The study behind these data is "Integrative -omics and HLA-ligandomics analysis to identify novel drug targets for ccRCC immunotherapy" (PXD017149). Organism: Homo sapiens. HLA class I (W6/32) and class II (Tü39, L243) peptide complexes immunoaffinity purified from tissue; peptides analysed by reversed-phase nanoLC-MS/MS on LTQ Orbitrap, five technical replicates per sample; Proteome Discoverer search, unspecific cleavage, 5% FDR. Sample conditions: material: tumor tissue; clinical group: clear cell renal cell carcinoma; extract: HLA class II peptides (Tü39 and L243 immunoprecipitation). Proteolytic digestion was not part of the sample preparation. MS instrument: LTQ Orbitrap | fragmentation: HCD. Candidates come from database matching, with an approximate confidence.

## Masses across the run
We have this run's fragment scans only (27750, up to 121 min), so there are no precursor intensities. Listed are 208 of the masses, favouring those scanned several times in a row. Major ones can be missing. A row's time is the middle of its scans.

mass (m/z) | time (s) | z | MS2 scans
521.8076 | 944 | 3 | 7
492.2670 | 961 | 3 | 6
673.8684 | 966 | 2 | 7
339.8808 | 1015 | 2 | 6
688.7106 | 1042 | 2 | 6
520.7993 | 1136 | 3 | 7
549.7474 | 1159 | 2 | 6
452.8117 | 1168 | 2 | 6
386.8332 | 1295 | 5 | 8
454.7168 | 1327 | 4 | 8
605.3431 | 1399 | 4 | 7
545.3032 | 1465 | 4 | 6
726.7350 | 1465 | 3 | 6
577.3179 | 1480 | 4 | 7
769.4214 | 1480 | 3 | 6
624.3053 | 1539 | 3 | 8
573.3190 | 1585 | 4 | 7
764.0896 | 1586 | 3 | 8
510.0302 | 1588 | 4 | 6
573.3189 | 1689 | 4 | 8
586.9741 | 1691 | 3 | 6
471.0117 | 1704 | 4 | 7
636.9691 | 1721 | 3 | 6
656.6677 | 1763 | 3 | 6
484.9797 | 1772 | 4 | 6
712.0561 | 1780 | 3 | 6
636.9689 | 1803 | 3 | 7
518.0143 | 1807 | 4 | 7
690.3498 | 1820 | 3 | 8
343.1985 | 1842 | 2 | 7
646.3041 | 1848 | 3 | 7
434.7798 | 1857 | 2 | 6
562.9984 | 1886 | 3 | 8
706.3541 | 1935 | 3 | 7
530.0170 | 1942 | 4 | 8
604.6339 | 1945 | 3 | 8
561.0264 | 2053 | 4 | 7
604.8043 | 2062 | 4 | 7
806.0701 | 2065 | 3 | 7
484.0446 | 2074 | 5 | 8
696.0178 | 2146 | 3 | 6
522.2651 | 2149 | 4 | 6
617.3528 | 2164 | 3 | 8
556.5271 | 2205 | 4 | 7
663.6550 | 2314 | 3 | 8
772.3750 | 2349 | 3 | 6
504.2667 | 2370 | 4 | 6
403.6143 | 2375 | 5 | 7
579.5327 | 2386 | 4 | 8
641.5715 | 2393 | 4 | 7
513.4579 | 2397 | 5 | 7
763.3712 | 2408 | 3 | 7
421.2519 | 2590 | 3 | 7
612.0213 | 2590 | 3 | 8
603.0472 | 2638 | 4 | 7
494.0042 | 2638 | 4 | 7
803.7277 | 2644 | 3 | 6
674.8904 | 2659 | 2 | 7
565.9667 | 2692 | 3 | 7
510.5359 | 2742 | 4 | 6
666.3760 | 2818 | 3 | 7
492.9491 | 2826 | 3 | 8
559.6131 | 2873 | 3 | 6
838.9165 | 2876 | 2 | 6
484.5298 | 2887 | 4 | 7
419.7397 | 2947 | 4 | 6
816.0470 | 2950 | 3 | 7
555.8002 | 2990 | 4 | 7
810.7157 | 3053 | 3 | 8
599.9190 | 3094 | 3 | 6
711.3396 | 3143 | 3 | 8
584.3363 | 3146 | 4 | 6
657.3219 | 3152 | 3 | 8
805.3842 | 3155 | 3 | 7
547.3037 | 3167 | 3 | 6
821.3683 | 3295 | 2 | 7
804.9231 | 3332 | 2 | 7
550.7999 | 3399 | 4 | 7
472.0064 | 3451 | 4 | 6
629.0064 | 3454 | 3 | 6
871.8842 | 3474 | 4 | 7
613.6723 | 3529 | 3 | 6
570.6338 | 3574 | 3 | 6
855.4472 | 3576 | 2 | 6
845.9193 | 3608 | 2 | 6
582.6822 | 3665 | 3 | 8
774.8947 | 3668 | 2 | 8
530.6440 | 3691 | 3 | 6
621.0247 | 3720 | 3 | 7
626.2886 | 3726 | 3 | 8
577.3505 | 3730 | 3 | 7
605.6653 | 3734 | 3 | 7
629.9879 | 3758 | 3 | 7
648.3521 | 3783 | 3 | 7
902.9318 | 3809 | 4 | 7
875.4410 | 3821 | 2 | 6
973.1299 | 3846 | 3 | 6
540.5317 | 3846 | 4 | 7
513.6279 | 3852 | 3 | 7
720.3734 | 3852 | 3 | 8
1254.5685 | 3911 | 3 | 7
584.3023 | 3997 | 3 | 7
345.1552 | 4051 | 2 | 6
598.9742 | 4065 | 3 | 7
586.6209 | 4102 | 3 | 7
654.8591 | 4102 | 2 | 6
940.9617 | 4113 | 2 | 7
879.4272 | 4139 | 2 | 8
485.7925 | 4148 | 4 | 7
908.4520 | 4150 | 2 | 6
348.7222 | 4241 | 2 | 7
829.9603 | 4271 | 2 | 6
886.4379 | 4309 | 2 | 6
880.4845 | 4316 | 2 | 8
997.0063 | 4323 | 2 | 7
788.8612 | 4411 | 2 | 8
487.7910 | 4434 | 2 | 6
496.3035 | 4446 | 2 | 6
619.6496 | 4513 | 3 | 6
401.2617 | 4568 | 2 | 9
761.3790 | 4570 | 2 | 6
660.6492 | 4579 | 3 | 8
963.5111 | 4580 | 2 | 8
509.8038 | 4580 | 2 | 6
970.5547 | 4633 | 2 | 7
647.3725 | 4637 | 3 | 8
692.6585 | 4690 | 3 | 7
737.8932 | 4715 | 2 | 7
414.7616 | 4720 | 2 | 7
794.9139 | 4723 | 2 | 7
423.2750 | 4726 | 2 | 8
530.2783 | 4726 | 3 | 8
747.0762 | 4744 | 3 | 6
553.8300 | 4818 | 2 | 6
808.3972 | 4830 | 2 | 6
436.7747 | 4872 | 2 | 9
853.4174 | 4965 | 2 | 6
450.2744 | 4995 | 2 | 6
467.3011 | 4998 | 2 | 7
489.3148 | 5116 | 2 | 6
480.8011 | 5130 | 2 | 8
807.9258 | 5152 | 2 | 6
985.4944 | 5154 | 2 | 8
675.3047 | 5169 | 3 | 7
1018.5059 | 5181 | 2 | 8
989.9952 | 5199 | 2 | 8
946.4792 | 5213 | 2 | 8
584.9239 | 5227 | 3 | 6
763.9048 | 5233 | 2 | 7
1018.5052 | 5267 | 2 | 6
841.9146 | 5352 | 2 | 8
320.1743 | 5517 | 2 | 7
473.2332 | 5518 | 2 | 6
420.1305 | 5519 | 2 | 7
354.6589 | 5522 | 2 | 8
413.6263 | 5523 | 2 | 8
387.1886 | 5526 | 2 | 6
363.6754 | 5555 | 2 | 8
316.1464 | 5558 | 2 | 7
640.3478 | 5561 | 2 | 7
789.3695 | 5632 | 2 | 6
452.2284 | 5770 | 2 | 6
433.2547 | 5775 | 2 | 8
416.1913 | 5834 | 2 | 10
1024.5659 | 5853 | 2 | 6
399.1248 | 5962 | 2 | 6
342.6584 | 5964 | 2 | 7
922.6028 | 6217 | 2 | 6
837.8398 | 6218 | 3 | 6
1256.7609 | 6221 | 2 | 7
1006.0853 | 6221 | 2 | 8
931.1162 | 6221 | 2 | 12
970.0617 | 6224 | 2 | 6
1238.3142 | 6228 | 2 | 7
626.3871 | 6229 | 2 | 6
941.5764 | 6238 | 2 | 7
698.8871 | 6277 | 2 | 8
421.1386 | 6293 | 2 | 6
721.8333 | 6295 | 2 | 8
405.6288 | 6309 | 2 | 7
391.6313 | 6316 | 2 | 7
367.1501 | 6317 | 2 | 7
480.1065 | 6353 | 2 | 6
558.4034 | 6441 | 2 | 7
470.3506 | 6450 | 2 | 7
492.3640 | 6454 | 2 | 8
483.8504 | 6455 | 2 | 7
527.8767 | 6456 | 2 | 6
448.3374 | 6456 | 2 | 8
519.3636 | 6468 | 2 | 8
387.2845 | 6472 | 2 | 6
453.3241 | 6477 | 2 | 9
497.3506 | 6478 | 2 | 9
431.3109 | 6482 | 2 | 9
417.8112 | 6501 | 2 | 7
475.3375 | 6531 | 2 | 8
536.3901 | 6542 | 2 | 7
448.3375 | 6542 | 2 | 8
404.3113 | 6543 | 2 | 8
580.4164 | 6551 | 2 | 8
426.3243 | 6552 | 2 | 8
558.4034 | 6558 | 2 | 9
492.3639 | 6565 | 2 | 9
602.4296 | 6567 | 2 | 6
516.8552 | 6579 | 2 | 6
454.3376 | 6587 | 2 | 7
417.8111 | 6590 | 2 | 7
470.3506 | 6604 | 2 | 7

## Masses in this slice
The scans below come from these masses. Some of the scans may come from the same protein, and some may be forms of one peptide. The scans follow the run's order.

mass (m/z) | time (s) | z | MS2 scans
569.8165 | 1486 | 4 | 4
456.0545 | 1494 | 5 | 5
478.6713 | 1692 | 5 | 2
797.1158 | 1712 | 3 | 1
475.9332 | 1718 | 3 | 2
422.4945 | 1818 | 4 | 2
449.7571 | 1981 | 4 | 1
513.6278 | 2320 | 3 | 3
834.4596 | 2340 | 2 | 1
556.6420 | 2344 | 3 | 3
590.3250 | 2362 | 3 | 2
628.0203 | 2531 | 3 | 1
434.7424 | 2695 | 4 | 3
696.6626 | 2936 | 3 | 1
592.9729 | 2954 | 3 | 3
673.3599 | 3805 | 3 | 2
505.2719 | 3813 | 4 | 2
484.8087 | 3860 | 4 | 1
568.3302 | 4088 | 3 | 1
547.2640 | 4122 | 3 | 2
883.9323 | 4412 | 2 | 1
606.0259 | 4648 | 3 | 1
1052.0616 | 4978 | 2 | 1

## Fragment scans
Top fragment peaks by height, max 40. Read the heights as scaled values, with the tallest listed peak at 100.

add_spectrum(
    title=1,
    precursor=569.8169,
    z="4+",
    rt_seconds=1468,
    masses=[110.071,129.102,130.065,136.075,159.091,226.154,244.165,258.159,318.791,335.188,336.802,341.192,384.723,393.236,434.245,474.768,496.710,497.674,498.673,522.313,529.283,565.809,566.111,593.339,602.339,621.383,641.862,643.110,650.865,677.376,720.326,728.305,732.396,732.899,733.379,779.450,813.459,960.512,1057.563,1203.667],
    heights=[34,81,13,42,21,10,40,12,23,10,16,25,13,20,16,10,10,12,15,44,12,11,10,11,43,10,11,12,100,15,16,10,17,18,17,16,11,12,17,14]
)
Marked peaks: 244.165 [y2 +PK], 1203.667 [y10], 602.339 [y10(2+)], 650.865 [y11(2+) +P], 434.245 [y11(3+)], 732.396 [y12(2+) +Y], 813.459 [b7], 129.102 [y1-H2O], 226.154 [y2-H2O], 593.339 [y10-H2O(2+)], 641.862 [y11-H2O(2+)], 136.075 [imm. Y], 159.091 [imm. W], 732.899 [y12(2+) isotope]
Candidate peptides: {"KGDKVWVYPPEKKEKGYPK": "60%"}
From: Hemopexin (HPX, P02790), if the peptide is right

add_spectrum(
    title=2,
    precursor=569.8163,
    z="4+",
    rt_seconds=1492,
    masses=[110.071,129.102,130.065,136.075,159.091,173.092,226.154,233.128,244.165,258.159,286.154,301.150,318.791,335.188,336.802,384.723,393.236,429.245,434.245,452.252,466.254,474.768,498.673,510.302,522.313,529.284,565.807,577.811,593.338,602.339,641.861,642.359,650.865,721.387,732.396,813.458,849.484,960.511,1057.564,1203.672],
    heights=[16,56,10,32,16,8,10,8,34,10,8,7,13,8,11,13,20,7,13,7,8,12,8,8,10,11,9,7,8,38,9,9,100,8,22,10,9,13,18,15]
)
Marked peaks: 244.165 [y2 +PK], 721.387 [y6], 849.484 [y7 +K], 1203.672 [y10 +PEK], 602.339 [y10(2+)], 650.865 [y11(2+) +P], 434.245 [y11(3+)], 732.396 [y12(2+) +Y], 301.150 [b3 +KGD], 429.245 [b4 +K], 813.458 [b7 +VWV], 129.102 [y1-H2O], 226.154 [y2-H2O], 593.338 [y10-H2O(2+)], 641.861 [y11-H2O(2+)], 510.302 [b5-H2O], 258.159 [VW-CO internal], 286.154 [VW internal], 452.252 [PPEK internal], 136.075 [imm. Y], 159.091 [imm. W], 642.359 [y11-H2O(2+) isotope]
Candidate peptides: {"KGDKVWVYPPEKKEKGYPK": "90%"}
From: Hemopexin (HPX, P02790)

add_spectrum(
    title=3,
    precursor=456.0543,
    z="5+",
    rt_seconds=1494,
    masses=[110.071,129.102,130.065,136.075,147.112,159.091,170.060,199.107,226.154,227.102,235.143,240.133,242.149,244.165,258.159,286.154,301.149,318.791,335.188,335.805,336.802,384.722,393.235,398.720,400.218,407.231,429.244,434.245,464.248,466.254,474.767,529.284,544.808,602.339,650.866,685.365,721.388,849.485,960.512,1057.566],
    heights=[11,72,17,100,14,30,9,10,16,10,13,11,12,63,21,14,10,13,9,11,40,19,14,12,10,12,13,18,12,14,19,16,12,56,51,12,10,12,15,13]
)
The same neutral mass as scan 2, at another charge and at about the same time. Recurring here: that scan's b3, b4, y2, y6, y7, y10(2+), y11(2+) and y11(3+).
Marked peaks: 147.112 [y1 +K], 244.165 [y2 +P], 407.231 [y3 +Y], 464.248 [y4 +G], 721.388 [y6 +EK], 849.485 [y7 +K], 602.339 [y10(2+) +PEK], 650.866 [y11(2+) +P], 434.245 [y11(3+)], 301.149 [b3 +KGD], 429.244 [b4 +K], 129.102 [y1-H2O], 226.154 [y2-H2O], 544.808 [y9-H2O(2+)], 398.720 [b7-NH3(2+)], 199.107 [PE-CO internal], 227.102 [PE internal], 258.159 [VW-CO internal], 286.154 [VW internal], 400.218 [GDKV internal], 136.075 [imm. Y], 159.091 [imm. W]
Candidate peptides: {"KGDKVWVYPPEKKEKGYPK": "99%"}
From: Hemopexin (HPX, P02790)

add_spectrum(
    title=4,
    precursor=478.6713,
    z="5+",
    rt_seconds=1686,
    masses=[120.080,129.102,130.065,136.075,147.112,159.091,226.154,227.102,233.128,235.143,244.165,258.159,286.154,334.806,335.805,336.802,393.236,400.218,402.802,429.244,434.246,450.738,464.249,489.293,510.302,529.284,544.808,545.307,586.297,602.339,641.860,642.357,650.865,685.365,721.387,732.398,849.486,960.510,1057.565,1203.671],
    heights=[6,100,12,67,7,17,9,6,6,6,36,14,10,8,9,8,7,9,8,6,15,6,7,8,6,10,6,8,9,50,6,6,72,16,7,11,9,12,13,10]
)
Relative to scan 2, the neutral mass is about 113.08 Da heavier. Recurring here: scan 2's y2, y6, y7, y10, y10(2+), y11(2+), y11(3+) and y12(2+).
Marked peaks: 147.112 [y1 +K], 244.165 [y2 +P], 464.249 [y4 +GY], 721.387 [y6 +EK], 849.486 [y7 +K], 489.293 [y8(2+) +K], 1203.671 [y10 +PE], 602.339 [y10(2+)], 650.865 [y11(2+) +P], 434.246 [y11(3+)], 732.398 [y12(2+) +Y], 545.307 [b9(2+)], 642.357 [b11(2+) +PP], 129.102 [y1-H2O], 226.154 [y2-H2O], 544.808 [y9-H2O(2+)], 641.860 [y11-H2O(2+)], 227.102 [PE internal], 258.159 [VW-CO internal], 286.154 [VW internal], 400.218 [GDKV internal], 429.244 [KGDK internal], 136.075 [imm. Y], 159.091 [imm. W]
Candidate peptides: {"IKGDKVWVYPPEKKEKGYPK": "99%"}
From: Hemopexin (HPX, P02790)

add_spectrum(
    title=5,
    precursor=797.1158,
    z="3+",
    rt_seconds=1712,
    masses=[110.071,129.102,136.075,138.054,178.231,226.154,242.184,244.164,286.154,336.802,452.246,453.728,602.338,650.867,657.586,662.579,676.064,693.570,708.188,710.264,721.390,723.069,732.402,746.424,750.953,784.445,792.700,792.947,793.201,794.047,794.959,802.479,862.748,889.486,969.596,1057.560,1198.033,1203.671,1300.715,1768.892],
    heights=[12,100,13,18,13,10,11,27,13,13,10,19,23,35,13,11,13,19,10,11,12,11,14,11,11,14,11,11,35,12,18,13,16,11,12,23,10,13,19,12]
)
The same neutral mass as scan 4, at another charge and at about the same time. Recurring here: that scan's y2, y6, y10, y10(2+), y11(2+) and y12(2+).
Marked peaks: 244.164 [y2 +PK], 721.390 [y6], 1203.671 [y10], 602.338 [y10(2+)], 1300.715 [y11 +P], 650.867 [y11(2+)], 732.402 [y12(2+) +Y], 242.184 [b2 +IK], 129.102 [y1-H2O], 226.154 [y2-H2O], 452.246 [PPEK internal], 136.075 [imm. Y]
Candidate peptides: {"IKGDKVWVYPPEKKEKGYPK": "90%"}
From: Hemopexin (HPX, P02790)

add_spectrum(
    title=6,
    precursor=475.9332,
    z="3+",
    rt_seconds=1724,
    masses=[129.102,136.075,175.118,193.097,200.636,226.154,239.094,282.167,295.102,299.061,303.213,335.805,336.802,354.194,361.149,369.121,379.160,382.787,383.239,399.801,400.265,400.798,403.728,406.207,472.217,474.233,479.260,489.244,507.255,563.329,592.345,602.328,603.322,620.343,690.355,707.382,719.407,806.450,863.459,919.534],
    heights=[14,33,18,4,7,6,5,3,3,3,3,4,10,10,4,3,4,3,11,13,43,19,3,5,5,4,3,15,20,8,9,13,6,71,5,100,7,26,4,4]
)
Marked peaks: 175.118 [y1 +R], 303.213 [y2 +K], 400.265 [y3 +P], 200.636 [y3(2+)], 563.329 [y4 +Y], 282.167 [y4(2+)], 707.382 [y6 +SG], 354.194 [y6(2+)], 919.534 [y8 +LV], 406.207 [b4], 507.255 [b5 +T], 620.343 [b6 +L], 719.407 [b7 +V], 863.459 [b9 +SG], 383.239 [y3-NH3], 690.355 [y6-NH3], 489.244 [b5-H2O], 602.328 [b6-H2O], 479.260 [a5], 592.345 [a6], 226.154 [PK internal], 379.160 [GGYT internal], 136.075 [imm. Y]
Candidate peptides: {"KGGYTLVSGYPKR": "99%"}
From: Hemopexin (HPX, P02790)

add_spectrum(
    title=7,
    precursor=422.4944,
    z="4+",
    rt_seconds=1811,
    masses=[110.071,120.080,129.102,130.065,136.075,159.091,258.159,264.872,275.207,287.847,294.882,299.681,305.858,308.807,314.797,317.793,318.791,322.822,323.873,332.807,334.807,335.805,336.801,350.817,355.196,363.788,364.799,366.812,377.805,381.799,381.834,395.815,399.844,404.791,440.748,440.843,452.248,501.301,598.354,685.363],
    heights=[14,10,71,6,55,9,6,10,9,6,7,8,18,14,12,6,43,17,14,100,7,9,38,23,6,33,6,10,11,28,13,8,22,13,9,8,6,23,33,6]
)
Marked peaks: 275.207 [y2 +KK], 501.301 [y4 +PE], 598.354 [y5 +P], 299.681 [y5(2+)], 129.102 [y1-H2O], 136.075 [imm. Y], 159.091 [imm. W]
Candidate peptides: {"IKGDKVWVYPPEKK": "60%"}
From: Hemopexin (HPX, P02790), if the peptide is right

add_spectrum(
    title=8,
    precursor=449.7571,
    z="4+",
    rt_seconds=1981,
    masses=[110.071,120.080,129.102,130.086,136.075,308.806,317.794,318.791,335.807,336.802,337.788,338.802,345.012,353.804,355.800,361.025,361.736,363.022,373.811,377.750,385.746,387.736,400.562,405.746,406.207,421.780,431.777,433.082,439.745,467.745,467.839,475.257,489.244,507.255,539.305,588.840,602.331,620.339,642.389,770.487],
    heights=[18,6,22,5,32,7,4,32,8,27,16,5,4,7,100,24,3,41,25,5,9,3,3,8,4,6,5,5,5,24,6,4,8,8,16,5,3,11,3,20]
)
Against scan 6, this peptide measures about 370.22 Da heavier. The peaks in common include scan 6's b4, b5 and b6. Moved by the same mass, divided by the ion's charge: scan 6's y3 to 770.487 (y6 here), y3(2+) to 385.746 (y6(2+) here), y6(2+) to 539.305 (y9(2+) here).
Marked peaks: 770.487 [y6], 385.746 [y6(2+)], 539.305 [y9(2+) +SGY], 588.840 [y10(2+) +V], 406.207 [b4], 507.255 [b5 +T], 620.339 [b6 +L], 129.102 [y1-H2O], 130.086 [y1-NH3], 489.244 [b5-H2O], 602.331 [b6-H2O], 136.075 [imm. Y]
Candidate peptides: {"KGGYTLVSGYPKRLEK": "90%"}
From: Hemopexin (HPX, P02790)

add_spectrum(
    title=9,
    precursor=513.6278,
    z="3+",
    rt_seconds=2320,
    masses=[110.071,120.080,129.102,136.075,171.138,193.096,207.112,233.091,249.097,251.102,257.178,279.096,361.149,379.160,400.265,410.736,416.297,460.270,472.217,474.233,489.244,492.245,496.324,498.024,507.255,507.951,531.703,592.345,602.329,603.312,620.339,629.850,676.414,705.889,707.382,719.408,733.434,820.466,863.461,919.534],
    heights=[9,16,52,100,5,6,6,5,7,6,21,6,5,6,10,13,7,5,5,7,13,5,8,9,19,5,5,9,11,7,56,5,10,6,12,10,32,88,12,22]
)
Against scan 6, the neutral mass is about 113.08 Da heavier. Shared peaks include scan 6's b5, b6, b7 and b9. Shifted by that mass, divided by the ion's charge: scan 6's y2 to 416.297 (y3 here), y3(2+) to 257.178 (y4(2+) here), y4 to 676.414 (y5 here), y6 to 820.466 (y7 here), y6(2+) to 410.736 (y7(2+) here).
Marked peaks: 416.297 [y3 +KRL], 257.178 [y4(2+) +P], 676.414 [y5 +Y], 733.434 [y6 +G], 820.466 [y7 +S], 410.736 [y7(2+)], 919.534 [y8 +V], 460.270 [y8(2+)], 705.889 [y13(2+)], 507.255 [b5], 620.339 [b6 +L], 719.408 [b7 +V], 863.461 [b9 +SG], 496.324 [y4-NH3], 489.244 [b5-H2O], 602.329 [b6-H2O], 603.312 [b6-NH3], 592.345 [a6], 507.951 [prec-NH3(3+)], 379.160 [GGYT internal], 136.075 [imm. Y]
Candidate peptides: {"KGGYTLVSGYPKRL": "99%"}
From: Hemopexin (HPX, P02790)

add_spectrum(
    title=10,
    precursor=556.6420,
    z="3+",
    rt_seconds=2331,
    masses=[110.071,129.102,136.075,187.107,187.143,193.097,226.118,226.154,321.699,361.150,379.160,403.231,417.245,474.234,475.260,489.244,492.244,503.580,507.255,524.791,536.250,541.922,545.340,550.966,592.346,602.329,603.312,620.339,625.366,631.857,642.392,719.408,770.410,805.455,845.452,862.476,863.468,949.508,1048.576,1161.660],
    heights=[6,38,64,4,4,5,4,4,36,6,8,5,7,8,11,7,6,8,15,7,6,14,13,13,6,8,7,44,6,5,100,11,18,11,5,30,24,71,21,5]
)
Compared with scan 8, this peptide measures about 128.10 Da lighter. Shared peaks include scan 8's b5 and b6. Moved by the same mass, divided by the ion's charge: that scan's y6 to 642.392 (y5 here), y6(2+) to 321.699 (y5(2+) here), y9(2+) to 475.260 (y8(2+) here), y10(2+) to 524.791 (y9(2+) here).
Marked peaks: 417.245 [y3 +RLE], 545.340 [y4 +K], 642.392 [y5 +P], 321.699 [y5(2+)], 805.455 [y6 +Y], 403.231 [y6(2+)], 862.476 [y7 +G], 949.508 [y8 +S], 475.260 [y8(2+)], 1048.576 [y9 +V], 524.791 [y9(2+)], 1161.660 [y10 +L], 631.857 [y11(2+) +T], 770.410 [y14(2+) +GGY], 507.255 [b5], 620.339 [b6 +L], 719.408 [b7 +V], 863.468 [b9 +SG], 625.366 [y5-NH3], 226.118 [b3-NH3], 489.244 [b5-H2O], 602.329 [b6-H2O], 603.312 [b6-NH3], 845.452 [b9-H2O], 592.346 [a6], 550.966 [prec-NH3(3+)], 187.107 [VS internal], 226.154 [PK internal], 379.160 [GGYT internal], 136.075 [imm. Y]
Candidate peptides: {"KGGYTLVSGYPKRLE": "99%"}
From: Hemopexin (HPX, P02790)

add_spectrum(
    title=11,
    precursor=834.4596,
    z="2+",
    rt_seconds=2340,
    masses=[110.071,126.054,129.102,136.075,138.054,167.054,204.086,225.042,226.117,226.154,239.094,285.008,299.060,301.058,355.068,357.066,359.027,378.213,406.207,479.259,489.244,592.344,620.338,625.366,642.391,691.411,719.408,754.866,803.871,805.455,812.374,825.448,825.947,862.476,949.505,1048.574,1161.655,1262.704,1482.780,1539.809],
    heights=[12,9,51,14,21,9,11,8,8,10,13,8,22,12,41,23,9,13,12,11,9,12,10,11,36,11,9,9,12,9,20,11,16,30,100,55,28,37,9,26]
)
The same neutral mass as scan 10, in a different charge state and at about the same time. Shared peaks include scan 10's b6, b7, y5, y6, y7, y8, y9 and y10.
Marked peaks: 642.391 [y5], 805.455 [y6 +Y], 862.476 [y7 +G], 949.505 [y8 +S], 1048.574 [y9 +V], 1161.655 [y10 +L], 1262.704 [y11 +T], 1482.780 [y13 +GY], 1539.809 [y14 +G], 406.207 [b4], 620.338 [b6 +TL], 719.408 [b7 +V], 625.366 [y5-NH3], 226.117 [b3-NH3], 489.244 [b5-H2O], 378.213 [a4], 592.344 [a6], 691.411 [a7], 825.448 [prec-H2O(2+)], 825.947 [prec-NH3(2+)], 226.154 [PK internal], 136.075 [imm. Y]
Candidate peptides: {"KGGYTLVSGYPKRLE": "99%"}
From: Hemopexin (HPX, P02790)

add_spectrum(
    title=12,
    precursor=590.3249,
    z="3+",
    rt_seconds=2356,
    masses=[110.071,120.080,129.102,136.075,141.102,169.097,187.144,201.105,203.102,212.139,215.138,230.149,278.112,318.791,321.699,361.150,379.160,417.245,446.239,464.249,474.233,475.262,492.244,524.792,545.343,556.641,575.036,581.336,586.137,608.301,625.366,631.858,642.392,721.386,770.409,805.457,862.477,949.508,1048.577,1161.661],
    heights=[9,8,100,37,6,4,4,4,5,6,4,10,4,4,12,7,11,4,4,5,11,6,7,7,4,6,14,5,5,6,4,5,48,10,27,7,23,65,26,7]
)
Against scan 11, the neutral mass is about 101.05 Da heavier. The peaks in common include that scan's y5, y6, y7, y8, y9 and y10. Shifted by that mass: scan 11's b6 to 721.386 (b7 here).
Marked peaks: 417.245 [y3 +RLE], 545.343 [y4 +K], 642.392 [y5 +P], 321.699 [y5(2+)], 805.457 [y6 +Y], 862.477 [y7 +G], 949.508 [y8 +S], 475.262 [y8(2+)], 1048.577 [y9 +V], 524.792 [y9(2+)], 1161.661 [y10 +L], 581.336 [y10(2+)], 631.858 [y11(2+) +T], 770.409 [y14(2+) +GGY], 556.641 [y15(3+) +K], 230.149 [b2 +TK], 608.301 [b6], 721.386 [b7 +L], 625.366 [y5-NH3], 212.139 [b2-H2O], 187.144 [TL-CO internal], 215.138 [TL internal], 278.112 [GGY internal], 379.160 [GGYT internal], 446.239 [GYPK internal], 136.075 [imm. Y]
Candidate peptides: {"TKGGYTLVSGYPKRLE": "98%"}
From: Hemopexin (HPX, P02790)

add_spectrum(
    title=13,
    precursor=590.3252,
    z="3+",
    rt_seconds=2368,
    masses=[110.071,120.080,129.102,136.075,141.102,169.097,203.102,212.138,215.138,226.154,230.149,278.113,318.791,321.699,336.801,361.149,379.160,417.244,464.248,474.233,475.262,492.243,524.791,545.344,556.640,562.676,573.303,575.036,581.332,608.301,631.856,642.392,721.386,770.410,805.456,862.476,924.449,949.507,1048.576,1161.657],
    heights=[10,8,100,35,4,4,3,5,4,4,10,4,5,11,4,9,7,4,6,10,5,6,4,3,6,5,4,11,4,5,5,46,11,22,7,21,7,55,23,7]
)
The same precursor as scan 12 and at about the same time. The peaks in common include that scan's y8(2+), y9, y9(2+), y10, y10(2+), y11(2+), y14(2+) and y15(3+).
Marked peaks: 417.244 [y3 +RLE], 545.344 [y4 +K], 642.392 [y5 +P], 321.699 [y5(2+)], 805.456 [y6 +Y], 862.476 [y7 +G], 949.507 [y8 +S], 475.262 [y8(2+)], 1048.576 [y9 +V], 524.791 [y9(2+)], 1161.657 [y10 +L], 581.332 [y10(2+)], 631.856 [y11(2+) +T], 770.410 [y14(2+) +GGY], 556.640 [y15(3+) +K], 230.149 [b2 +TK], 608.301 [b6], 721.386 [b7 +L], 212.138 [b2-H2O], 215.138 [TL internal], 226.154 [PK internal], 278.113 [GGY internal], 379.160 [GGYT internal], 136.075 [imm. Y]
Candidate peptides: {"TKGGYTLVSGYPKRLE": "98%"}
From: Hemopexin (HPX, P02790)

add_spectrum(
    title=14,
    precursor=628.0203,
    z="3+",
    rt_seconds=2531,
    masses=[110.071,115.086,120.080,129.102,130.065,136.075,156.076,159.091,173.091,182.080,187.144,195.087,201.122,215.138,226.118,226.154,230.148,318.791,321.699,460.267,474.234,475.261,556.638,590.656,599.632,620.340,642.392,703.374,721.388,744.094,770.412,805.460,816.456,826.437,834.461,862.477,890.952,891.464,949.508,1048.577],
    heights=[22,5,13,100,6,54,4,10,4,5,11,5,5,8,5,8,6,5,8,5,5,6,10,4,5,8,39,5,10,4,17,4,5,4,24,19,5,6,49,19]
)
Relative to scan 13, this peptide measures about 113.09 Da heavier. Shared peaks include scan 13's y5(2+), y6, y7, y8, y8(2+), y9, y14(2+) and y15(3+). Shifted by that mass: scan 13's b6 to 721.388 (b7 here).
Marked peaks: 642.392 [y5], 321.699 [y5(2+)], 805.460 [y6 +Y], 862.477 [y7 +G], 949.508 [y8 +S], 475.261 [y8(2+)], 1048.577 [y9 +V], 770.412 [y14(2+)], 556.638 [y15(3+) +K], 215.138 [b2 +LT], 620.340 [b6], 721.388 [b7 +T], 703.374 [b7-H2O], 816.456 [b8-H2O], 187.144 [a2], 226.154 [PK internal], 230.148 [TK internal], 136.075 [imm. Y]
Candidate peptides: {"LTKGGYTLVSGYPKRLE": "99%"}
From: Hemopexin (HPX, P02790)

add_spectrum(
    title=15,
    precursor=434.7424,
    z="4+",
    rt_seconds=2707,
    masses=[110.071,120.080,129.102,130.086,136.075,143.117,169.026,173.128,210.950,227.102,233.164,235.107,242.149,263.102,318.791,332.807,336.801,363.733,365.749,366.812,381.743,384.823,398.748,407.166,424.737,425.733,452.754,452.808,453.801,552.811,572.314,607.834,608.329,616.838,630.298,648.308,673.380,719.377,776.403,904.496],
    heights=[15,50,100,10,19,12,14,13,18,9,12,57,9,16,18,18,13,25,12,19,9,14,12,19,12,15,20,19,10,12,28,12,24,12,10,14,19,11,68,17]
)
Marked peaks: 572.314 [y5], 776.403 [y7 +GF], 904.496 [y8 +K], 452.754 [y8(2+)], 552.811 [y10(2+) +SL], 616.838 [y11(2+) +Q], 673.380 [y12(2+) +L], 719.377 [b6], 129.102 [y1-H2O], 130.086 [y1-NH3], 607.834 [y11-H2O(2+)], 608.329 [y11-NH3(2+)], 227.102 [b2-NH3], 120.080 [imm. F]
Candidate peptides: {"KDFLQSLKGFPRGDK": "99%"}
From: Alpha-2-antiplasmin (SERPINF2, P08697)

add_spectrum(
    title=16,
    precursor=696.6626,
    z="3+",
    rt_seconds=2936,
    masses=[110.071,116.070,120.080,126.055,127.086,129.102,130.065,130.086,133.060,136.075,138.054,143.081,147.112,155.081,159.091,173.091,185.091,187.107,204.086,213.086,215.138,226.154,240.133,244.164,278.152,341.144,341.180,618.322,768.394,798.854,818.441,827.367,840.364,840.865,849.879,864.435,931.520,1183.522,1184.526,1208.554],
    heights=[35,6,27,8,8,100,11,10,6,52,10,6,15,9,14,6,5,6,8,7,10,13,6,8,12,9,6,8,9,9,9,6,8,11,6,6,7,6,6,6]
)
Marked peaks: 147.112 [y1 +K], 278.152 [y2 +M], 768.394 [y6], 1208.554 [y10], 226.154 [b2 +KP], 341.180 [b3 +D], 1183.522 [b10], 798.854 [b13(2+) +HFE], 129.102 [y1-H2O], 130.086 [y1-NH3], 840.364 [b14-H2O(2+)], 840.865 [b14-NH3(2+)], 185.091 [PD-CO internal], 213.086 [PD internal], 215.138 [TI internal], 341.144 [PDQ internal], 110.071 [imm. H], 120.080 [imm. F], 136.075 [imm. Y], 1184.526 [b10 isotope]
Candidate peptides: {"KPDQFTYTSDHFETIMK": "99%"}
From: Bifunctional glutamate/proline--tRNA ligase (EPRS1, P07814)

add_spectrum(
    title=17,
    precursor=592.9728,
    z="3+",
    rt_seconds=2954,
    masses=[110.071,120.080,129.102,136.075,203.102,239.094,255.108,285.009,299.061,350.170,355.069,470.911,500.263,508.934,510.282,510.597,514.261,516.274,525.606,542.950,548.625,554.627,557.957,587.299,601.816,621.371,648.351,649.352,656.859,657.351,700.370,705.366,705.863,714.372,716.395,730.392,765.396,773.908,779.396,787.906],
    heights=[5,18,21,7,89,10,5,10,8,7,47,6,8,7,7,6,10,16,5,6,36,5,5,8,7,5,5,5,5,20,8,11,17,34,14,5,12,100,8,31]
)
Marked peaks: 203.102 [y2 +PS], 350.170 [y3 +F], 554.627 [y13(3+)], 514.261 [b4], 714.372 [b6 +IS], 500.263 [b8(2+) +ER], 657.351 [b10(2+) +WK], 787.906 [b12(2+) +NF], 255.108 [b2-NH3], 648.351 [b10-H2O(2+)], 705.366 [b11-H2O(2+)], 705.863 [b11-NH3(2+)], 779.396 [b12-NH3(2+)], 587.299 [prec-NH3(3+)], 120.080 [imm. F]
Candidate peptides: {"DRELISERWKNFPS": "90%"}
From: Hemopexin (HPX, P02790)

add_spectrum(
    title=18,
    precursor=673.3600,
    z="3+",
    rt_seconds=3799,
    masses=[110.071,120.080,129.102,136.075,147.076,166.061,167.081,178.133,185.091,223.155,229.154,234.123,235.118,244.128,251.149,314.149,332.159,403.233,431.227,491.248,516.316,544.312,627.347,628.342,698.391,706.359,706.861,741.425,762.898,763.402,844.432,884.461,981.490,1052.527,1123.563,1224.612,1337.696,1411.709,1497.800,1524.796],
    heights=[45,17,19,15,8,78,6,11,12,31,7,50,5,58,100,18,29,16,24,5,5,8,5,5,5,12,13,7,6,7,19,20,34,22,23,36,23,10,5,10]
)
Marked peaks: 147.076 [y1 +Q], 244.128 [y2 +P], 628.342 [y5 +RDI], 741.425 [y6 +L], 844.432 [y7 +C], 981.490 [y8 +H], 491.248 [y8(2+)], 1052.527 [y9 +A], 1123.563 [y10 +A], 1224.612 [y11 +T], 1337.696 [y12 +L], 884.461 [y16(2+)], 251.149 [b2 +IH], 223.155 [a2], 167.081 [PS-H2O internal], 185.091 [PS internal], 235.118 [HP internal], 314.149 [PSF-H2O internal], 332.159 [PSF internal], 431.227 [PSFV internal], 544.312 [PSFVL internal], 110.071 [imm. H], 120.080 [imm. F]
Candidate peptides: {"IHPSFVLTAAHCLRDIPQ": "99%"}
From: Myeloblastin (PRTN3, P24158)

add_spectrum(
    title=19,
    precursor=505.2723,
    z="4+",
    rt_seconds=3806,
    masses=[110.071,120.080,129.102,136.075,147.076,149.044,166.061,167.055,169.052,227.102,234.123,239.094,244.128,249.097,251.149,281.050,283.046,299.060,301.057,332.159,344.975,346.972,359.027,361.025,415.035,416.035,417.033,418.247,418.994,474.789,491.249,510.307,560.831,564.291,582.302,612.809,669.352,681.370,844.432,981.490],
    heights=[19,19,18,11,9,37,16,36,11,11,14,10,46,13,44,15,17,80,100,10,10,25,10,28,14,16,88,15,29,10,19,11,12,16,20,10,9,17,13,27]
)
The same neutral mass as scan 18, in a different charge state and at about the same time. The peaks in common include scan 18's b2, y1, y2, y7, y8 and y8(2+).
Marked peaks: 147.076 [y1 +Q], 244.128 [y2 +P], 844.432 [y7], 981.490 [y8 +H], 491.249 [y8(2+)], 612.809 [y11(2+) +TAA], 669.352 [y12(2+) +L], 251.149 [b2 +IH], 582.302 [b5 +PSF], 681.370 [b6 +V], 227.102 [y2-NH3], 564.291 [b5-H2O], 332.159 [PSF internal], 110.071 [imm. H], 120.080 [imm. F]
Candidate peptides: {"IHPSFVLTAAHCLRDIPQ": "90%"}
From: Myeloblastin (PRTN3, P24158)

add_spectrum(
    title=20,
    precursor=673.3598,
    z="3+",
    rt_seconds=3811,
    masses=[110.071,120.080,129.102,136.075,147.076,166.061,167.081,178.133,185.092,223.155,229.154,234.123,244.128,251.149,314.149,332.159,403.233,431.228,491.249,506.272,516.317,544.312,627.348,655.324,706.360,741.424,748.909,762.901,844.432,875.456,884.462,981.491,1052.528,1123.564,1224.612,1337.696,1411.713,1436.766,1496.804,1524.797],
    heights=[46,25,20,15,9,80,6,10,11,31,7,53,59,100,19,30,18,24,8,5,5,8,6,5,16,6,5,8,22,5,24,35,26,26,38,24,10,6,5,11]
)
Same precursor as scan 18 and at about the same time. Recurring here: scan 18's y7, y8, y8(2+), y9, y10, y11, y12 and y16(2+).
Marked peaks: 147.076 [y1 +Q], 244.128 [y2 +P], 741.424 [y6], 844.432 [y7 +C], 981.491 [y8 +H], 491.249 [y8(2+)], 1052.528 [y9 +A], 1123.564 [y10 +A], 1224.612 [y11 +T], 1337.696 [y12 +L], 1436.766 [y13 +V], 884.462 [y16(2+) +PSF], 251.149 [b2 +IH], 875.456 [y16-H2O(2+)], 223.155 [a2], 167.081 [PS-H2O internal], 185.092 [PS internal], 314.149 [PSF-H2O internal], 332.159 [PSF internal], 431.228 [PSFV internal], 544.312 [PSFVL internal], 110.071 [imm. H], 120.080 [imm. F]
Candidate peptides: {"IHPSFVLTAAHCLRDIPQ": "99%"}
From: Myeloblastin (PRTN3, P24158)

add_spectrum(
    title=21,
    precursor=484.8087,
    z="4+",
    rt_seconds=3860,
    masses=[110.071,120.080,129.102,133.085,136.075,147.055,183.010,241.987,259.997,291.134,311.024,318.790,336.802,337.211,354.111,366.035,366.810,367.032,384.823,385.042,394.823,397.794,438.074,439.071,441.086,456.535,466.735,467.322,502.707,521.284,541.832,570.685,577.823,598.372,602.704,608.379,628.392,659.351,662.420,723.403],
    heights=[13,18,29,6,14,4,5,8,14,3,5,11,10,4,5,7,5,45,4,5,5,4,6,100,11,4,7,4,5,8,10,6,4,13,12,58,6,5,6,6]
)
Marked peaks: 541.832 [y9(2+)], 598.372 [y10(2+) +L], 662.420 [y11(2+) +K], 608.379 [y15(3+)], 456.535 [y15(4+)], 628.392 [PRVFK internal], 110.071 [imm. H], 120.080 [imm. F]
Candidate peptides: {"LPRVFKLFRALGLRHL": "90%"}
From: H(+)/Cl(-) exchange transporter 7 (CLCN7, P51798)

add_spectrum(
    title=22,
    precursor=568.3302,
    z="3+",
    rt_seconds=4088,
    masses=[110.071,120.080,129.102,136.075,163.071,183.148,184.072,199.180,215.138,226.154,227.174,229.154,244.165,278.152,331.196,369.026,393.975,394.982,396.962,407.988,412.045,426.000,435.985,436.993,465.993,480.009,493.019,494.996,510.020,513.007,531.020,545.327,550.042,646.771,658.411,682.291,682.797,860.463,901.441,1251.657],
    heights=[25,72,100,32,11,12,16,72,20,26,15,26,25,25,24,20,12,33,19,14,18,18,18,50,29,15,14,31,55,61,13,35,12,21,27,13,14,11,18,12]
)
Marked peaks: 278.152 [y2 +KM], 860.463 [y8], 1251.657 [y11 +FLM], 227.174 [b2 +LI], 199.180 [a2], 120.080 [imm. F]
Candidate peptides: {"LIPKFLMANGQLVKM": "85%"}
From: Rab GDP dissociation inhibitor beta (GDI2, P50395) (or a close relative)

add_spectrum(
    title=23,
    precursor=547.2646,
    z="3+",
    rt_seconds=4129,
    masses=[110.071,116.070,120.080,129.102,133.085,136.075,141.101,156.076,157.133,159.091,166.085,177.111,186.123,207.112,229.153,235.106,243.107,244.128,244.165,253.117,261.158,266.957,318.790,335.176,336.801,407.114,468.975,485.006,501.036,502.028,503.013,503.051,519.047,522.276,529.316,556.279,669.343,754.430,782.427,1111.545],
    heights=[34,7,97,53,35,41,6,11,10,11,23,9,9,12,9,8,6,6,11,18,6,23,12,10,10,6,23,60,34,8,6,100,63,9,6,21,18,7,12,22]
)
Marked peaks: 166.085 [y1 +F], 253.117 [y2 +S], 522.276 [b4], 669.343 [b5 +F], 335.176 [b5(2+)], 782.427 [b6 +I], 1111.545 [b9 +VDD], 556.279 [b9(2+)], 235.106 [y2-H2O], 754.430 [a6], 110.071 [imm. H], 120.080 [imm. F]
Candidate peptides: {"ERHVFIVDDFESF": "99%"}
From: Collagen alpha-1(XII) chain (COL12A1, Q99715)

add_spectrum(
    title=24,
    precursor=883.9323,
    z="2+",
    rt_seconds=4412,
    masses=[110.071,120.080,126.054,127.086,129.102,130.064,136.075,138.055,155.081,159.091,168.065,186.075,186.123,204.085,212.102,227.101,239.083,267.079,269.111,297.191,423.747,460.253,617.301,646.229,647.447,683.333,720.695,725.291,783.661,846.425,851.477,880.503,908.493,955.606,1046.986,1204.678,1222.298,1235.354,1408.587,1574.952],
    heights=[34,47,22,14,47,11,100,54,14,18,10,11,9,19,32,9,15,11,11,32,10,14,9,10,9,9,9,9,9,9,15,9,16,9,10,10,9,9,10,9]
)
Marked peaks: 269.111 [y2 +YS], 155.081 [b2 +GP], 212.102 [b3 +G], 851.477 [b8], 908.493 [b9 +G], 127.086 [a2], 880.503 [a9], 110.071 [imm. H], 136.075 [imm. Y]
Candidate peptides: {"GPGLYLIHGPNLYCYS": "90%"}
From: Hemopexin (HPX, P02790)

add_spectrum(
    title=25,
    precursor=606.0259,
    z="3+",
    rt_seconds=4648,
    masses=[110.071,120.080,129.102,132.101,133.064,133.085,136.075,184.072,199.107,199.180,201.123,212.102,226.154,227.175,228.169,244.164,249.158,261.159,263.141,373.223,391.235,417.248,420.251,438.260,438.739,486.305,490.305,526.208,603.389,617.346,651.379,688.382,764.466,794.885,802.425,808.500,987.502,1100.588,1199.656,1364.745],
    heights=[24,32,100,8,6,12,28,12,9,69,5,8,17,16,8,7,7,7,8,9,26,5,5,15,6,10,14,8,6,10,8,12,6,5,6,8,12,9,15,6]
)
Relative to scan 22, this peptide measures about 113.09 Da heavier. Recurring here: that scan's b2. Moved by the same mass: scan 22's y2 to 391.235 (y3 here), y11 to 1364.745 (y12 here).
Marked peaks: 132.101 [y1 +L], 263.141 [y2 +M], 391.235 [y3 +K], 490.305 [y4 +V], 603.389 [y5 +L], 1364.745 [y12], 227.175 [b2 +LI], 373.223 [y3-H2O], 199.180 [a2], 486.305 [IPKF internal], 617.346 [PKFLM internal], 688.382 [PKFLMA internal], 120.080 [imm. F]
Candidate peptides: {"LIPKFLMANGQLVKML": "90%"}
From: Rab GDP dissociation inhibitor beta (GDI2, P50395) (or a close relative)

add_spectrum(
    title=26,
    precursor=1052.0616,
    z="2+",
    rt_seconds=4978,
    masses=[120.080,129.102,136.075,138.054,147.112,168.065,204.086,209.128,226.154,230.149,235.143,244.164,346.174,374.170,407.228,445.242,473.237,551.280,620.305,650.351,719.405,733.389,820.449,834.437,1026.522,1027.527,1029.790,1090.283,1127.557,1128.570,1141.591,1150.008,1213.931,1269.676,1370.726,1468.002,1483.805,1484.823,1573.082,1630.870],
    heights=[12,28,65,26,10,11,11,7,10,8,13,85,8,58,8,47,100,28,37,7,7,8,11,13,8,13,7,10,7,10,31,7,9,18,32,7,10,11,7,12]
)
Marked peaks: 147.112 [y1 +K], 244.164 [y2 +P], 407.228 [y3 +Y], 551.280 [y5 +SG], 650.351 [y6 +V], 1141.591 [y11], 1269.676 [y12 +K], 1370.726 [y13 +T], 1483.805 [y14 +L], 1630.870 [y15 +F], 374.170 [b3 +[Gln->pyro-Glu]-QVY], 473.237 [b4 +V], 620.305 [b5 +F], 733.389 [b6 +L], 834.437 [b7 +T], 129.102 [y1-H2O], 226.154 [y2-H2O], 346.174 [a3], 445.242 [a4], 230.149 [TK internal], 120.080 [imm. F], 136.075 [imm. Y]
Candidate peptides: {"[Gln->pyro-Glu]-QVYVFLTKGGYTLVSGYPK": "99%"}
From: Hemopexin (HPX, P02790)

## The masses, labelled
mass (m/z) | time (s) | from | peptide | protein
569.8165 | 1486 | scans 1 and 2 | KGDKVWVYPPEKKEKGYPK | HPX
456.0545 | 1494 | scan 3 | KGDKVWVYPPEKKEKGYPK | HPX
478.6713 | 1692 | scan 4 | IKGDKVWVYPPEKKEKGYPK | HPX
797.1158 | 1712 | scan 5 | IKGDKVWVYPPEKKEKGYPK | HPX
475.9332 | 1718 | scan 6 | KGGYTLVSGYPKR | HPX
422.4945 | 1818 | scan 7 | IKGDKVWVYPPEKK (uncertain) | HPX, if the peptide is right
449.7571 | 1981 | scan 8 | KGGYTLVSGYPKRLEK | HPX
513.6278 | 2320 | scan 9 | KGGYTLVSGYPKRL | HPX
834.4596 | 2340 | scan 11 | KGGYTLVSGYPKRLE | HPX
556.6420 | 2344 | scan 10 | KGGYTLVSGYPKRLE | HPX
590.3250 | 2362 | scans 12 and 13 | TKGGYTLVSGYPKRLE | HPX
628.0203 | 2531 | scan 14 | LTKGGYTLVSGYPKRLE | HPX
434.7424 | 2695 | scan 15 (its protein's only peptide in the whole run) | KDFLQSLKGFPRGDK | SERPINF2 (rests on one peptide)
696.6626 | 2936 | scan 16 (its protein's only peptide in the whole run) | KPDQFTYTSDHFETIMK | EPRS1 (rests on one peptide)
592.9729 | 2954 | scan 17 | DRELISERWKNFPS | HPX
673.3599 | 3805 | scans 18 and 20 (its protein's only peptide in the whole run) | IHPSFVLTAAHCLRDIPQ | PRTN3 (rests on one peptide)
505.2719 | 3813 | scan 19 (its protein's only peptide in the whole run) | IHPSFVLTAAHCLRDIPQ | PRTN3 (rests on one peptide)
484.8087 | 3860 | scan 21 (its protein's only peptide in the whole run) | LPRVFKLFRALGLRHL | CLCN7 (rests on one peptide)
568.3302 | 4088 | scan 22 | LIPKFLMANGQLVKM | GDI2 (or a close relative)
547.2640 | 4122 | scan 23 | ERHVFIVDDFESF | COL12A1
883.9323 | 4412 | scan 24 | GPGLYLIHGPNLYCYS | HPX
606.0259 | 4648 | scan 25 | LIPKFLMANGQLVKML | GDI2 (or a close relative)
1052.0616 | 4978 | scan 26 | [Gln->pyro-Glu]-QVYVFLTKGGYTLVSGYPK | HPX

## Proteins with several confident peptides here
- Scans 2, 3, 4, 5, 6, 8, 9, 10, 11, 12, 13, 14, 17, 24 and 26: 11 peptides of Hemopexin (HPX, P02790). These scans cover residues 82-95, 111-130, 325-347 and 422-437 of its 462 residues. Scans 1 and 7 may belong here too.
- Scans 22 and 25: 2 peptides of Rab GDP dissociation inhibitor beta (GDI2, P50395). These scans cover residues 76-91 of its 445 residues. Each could also come from a close relative.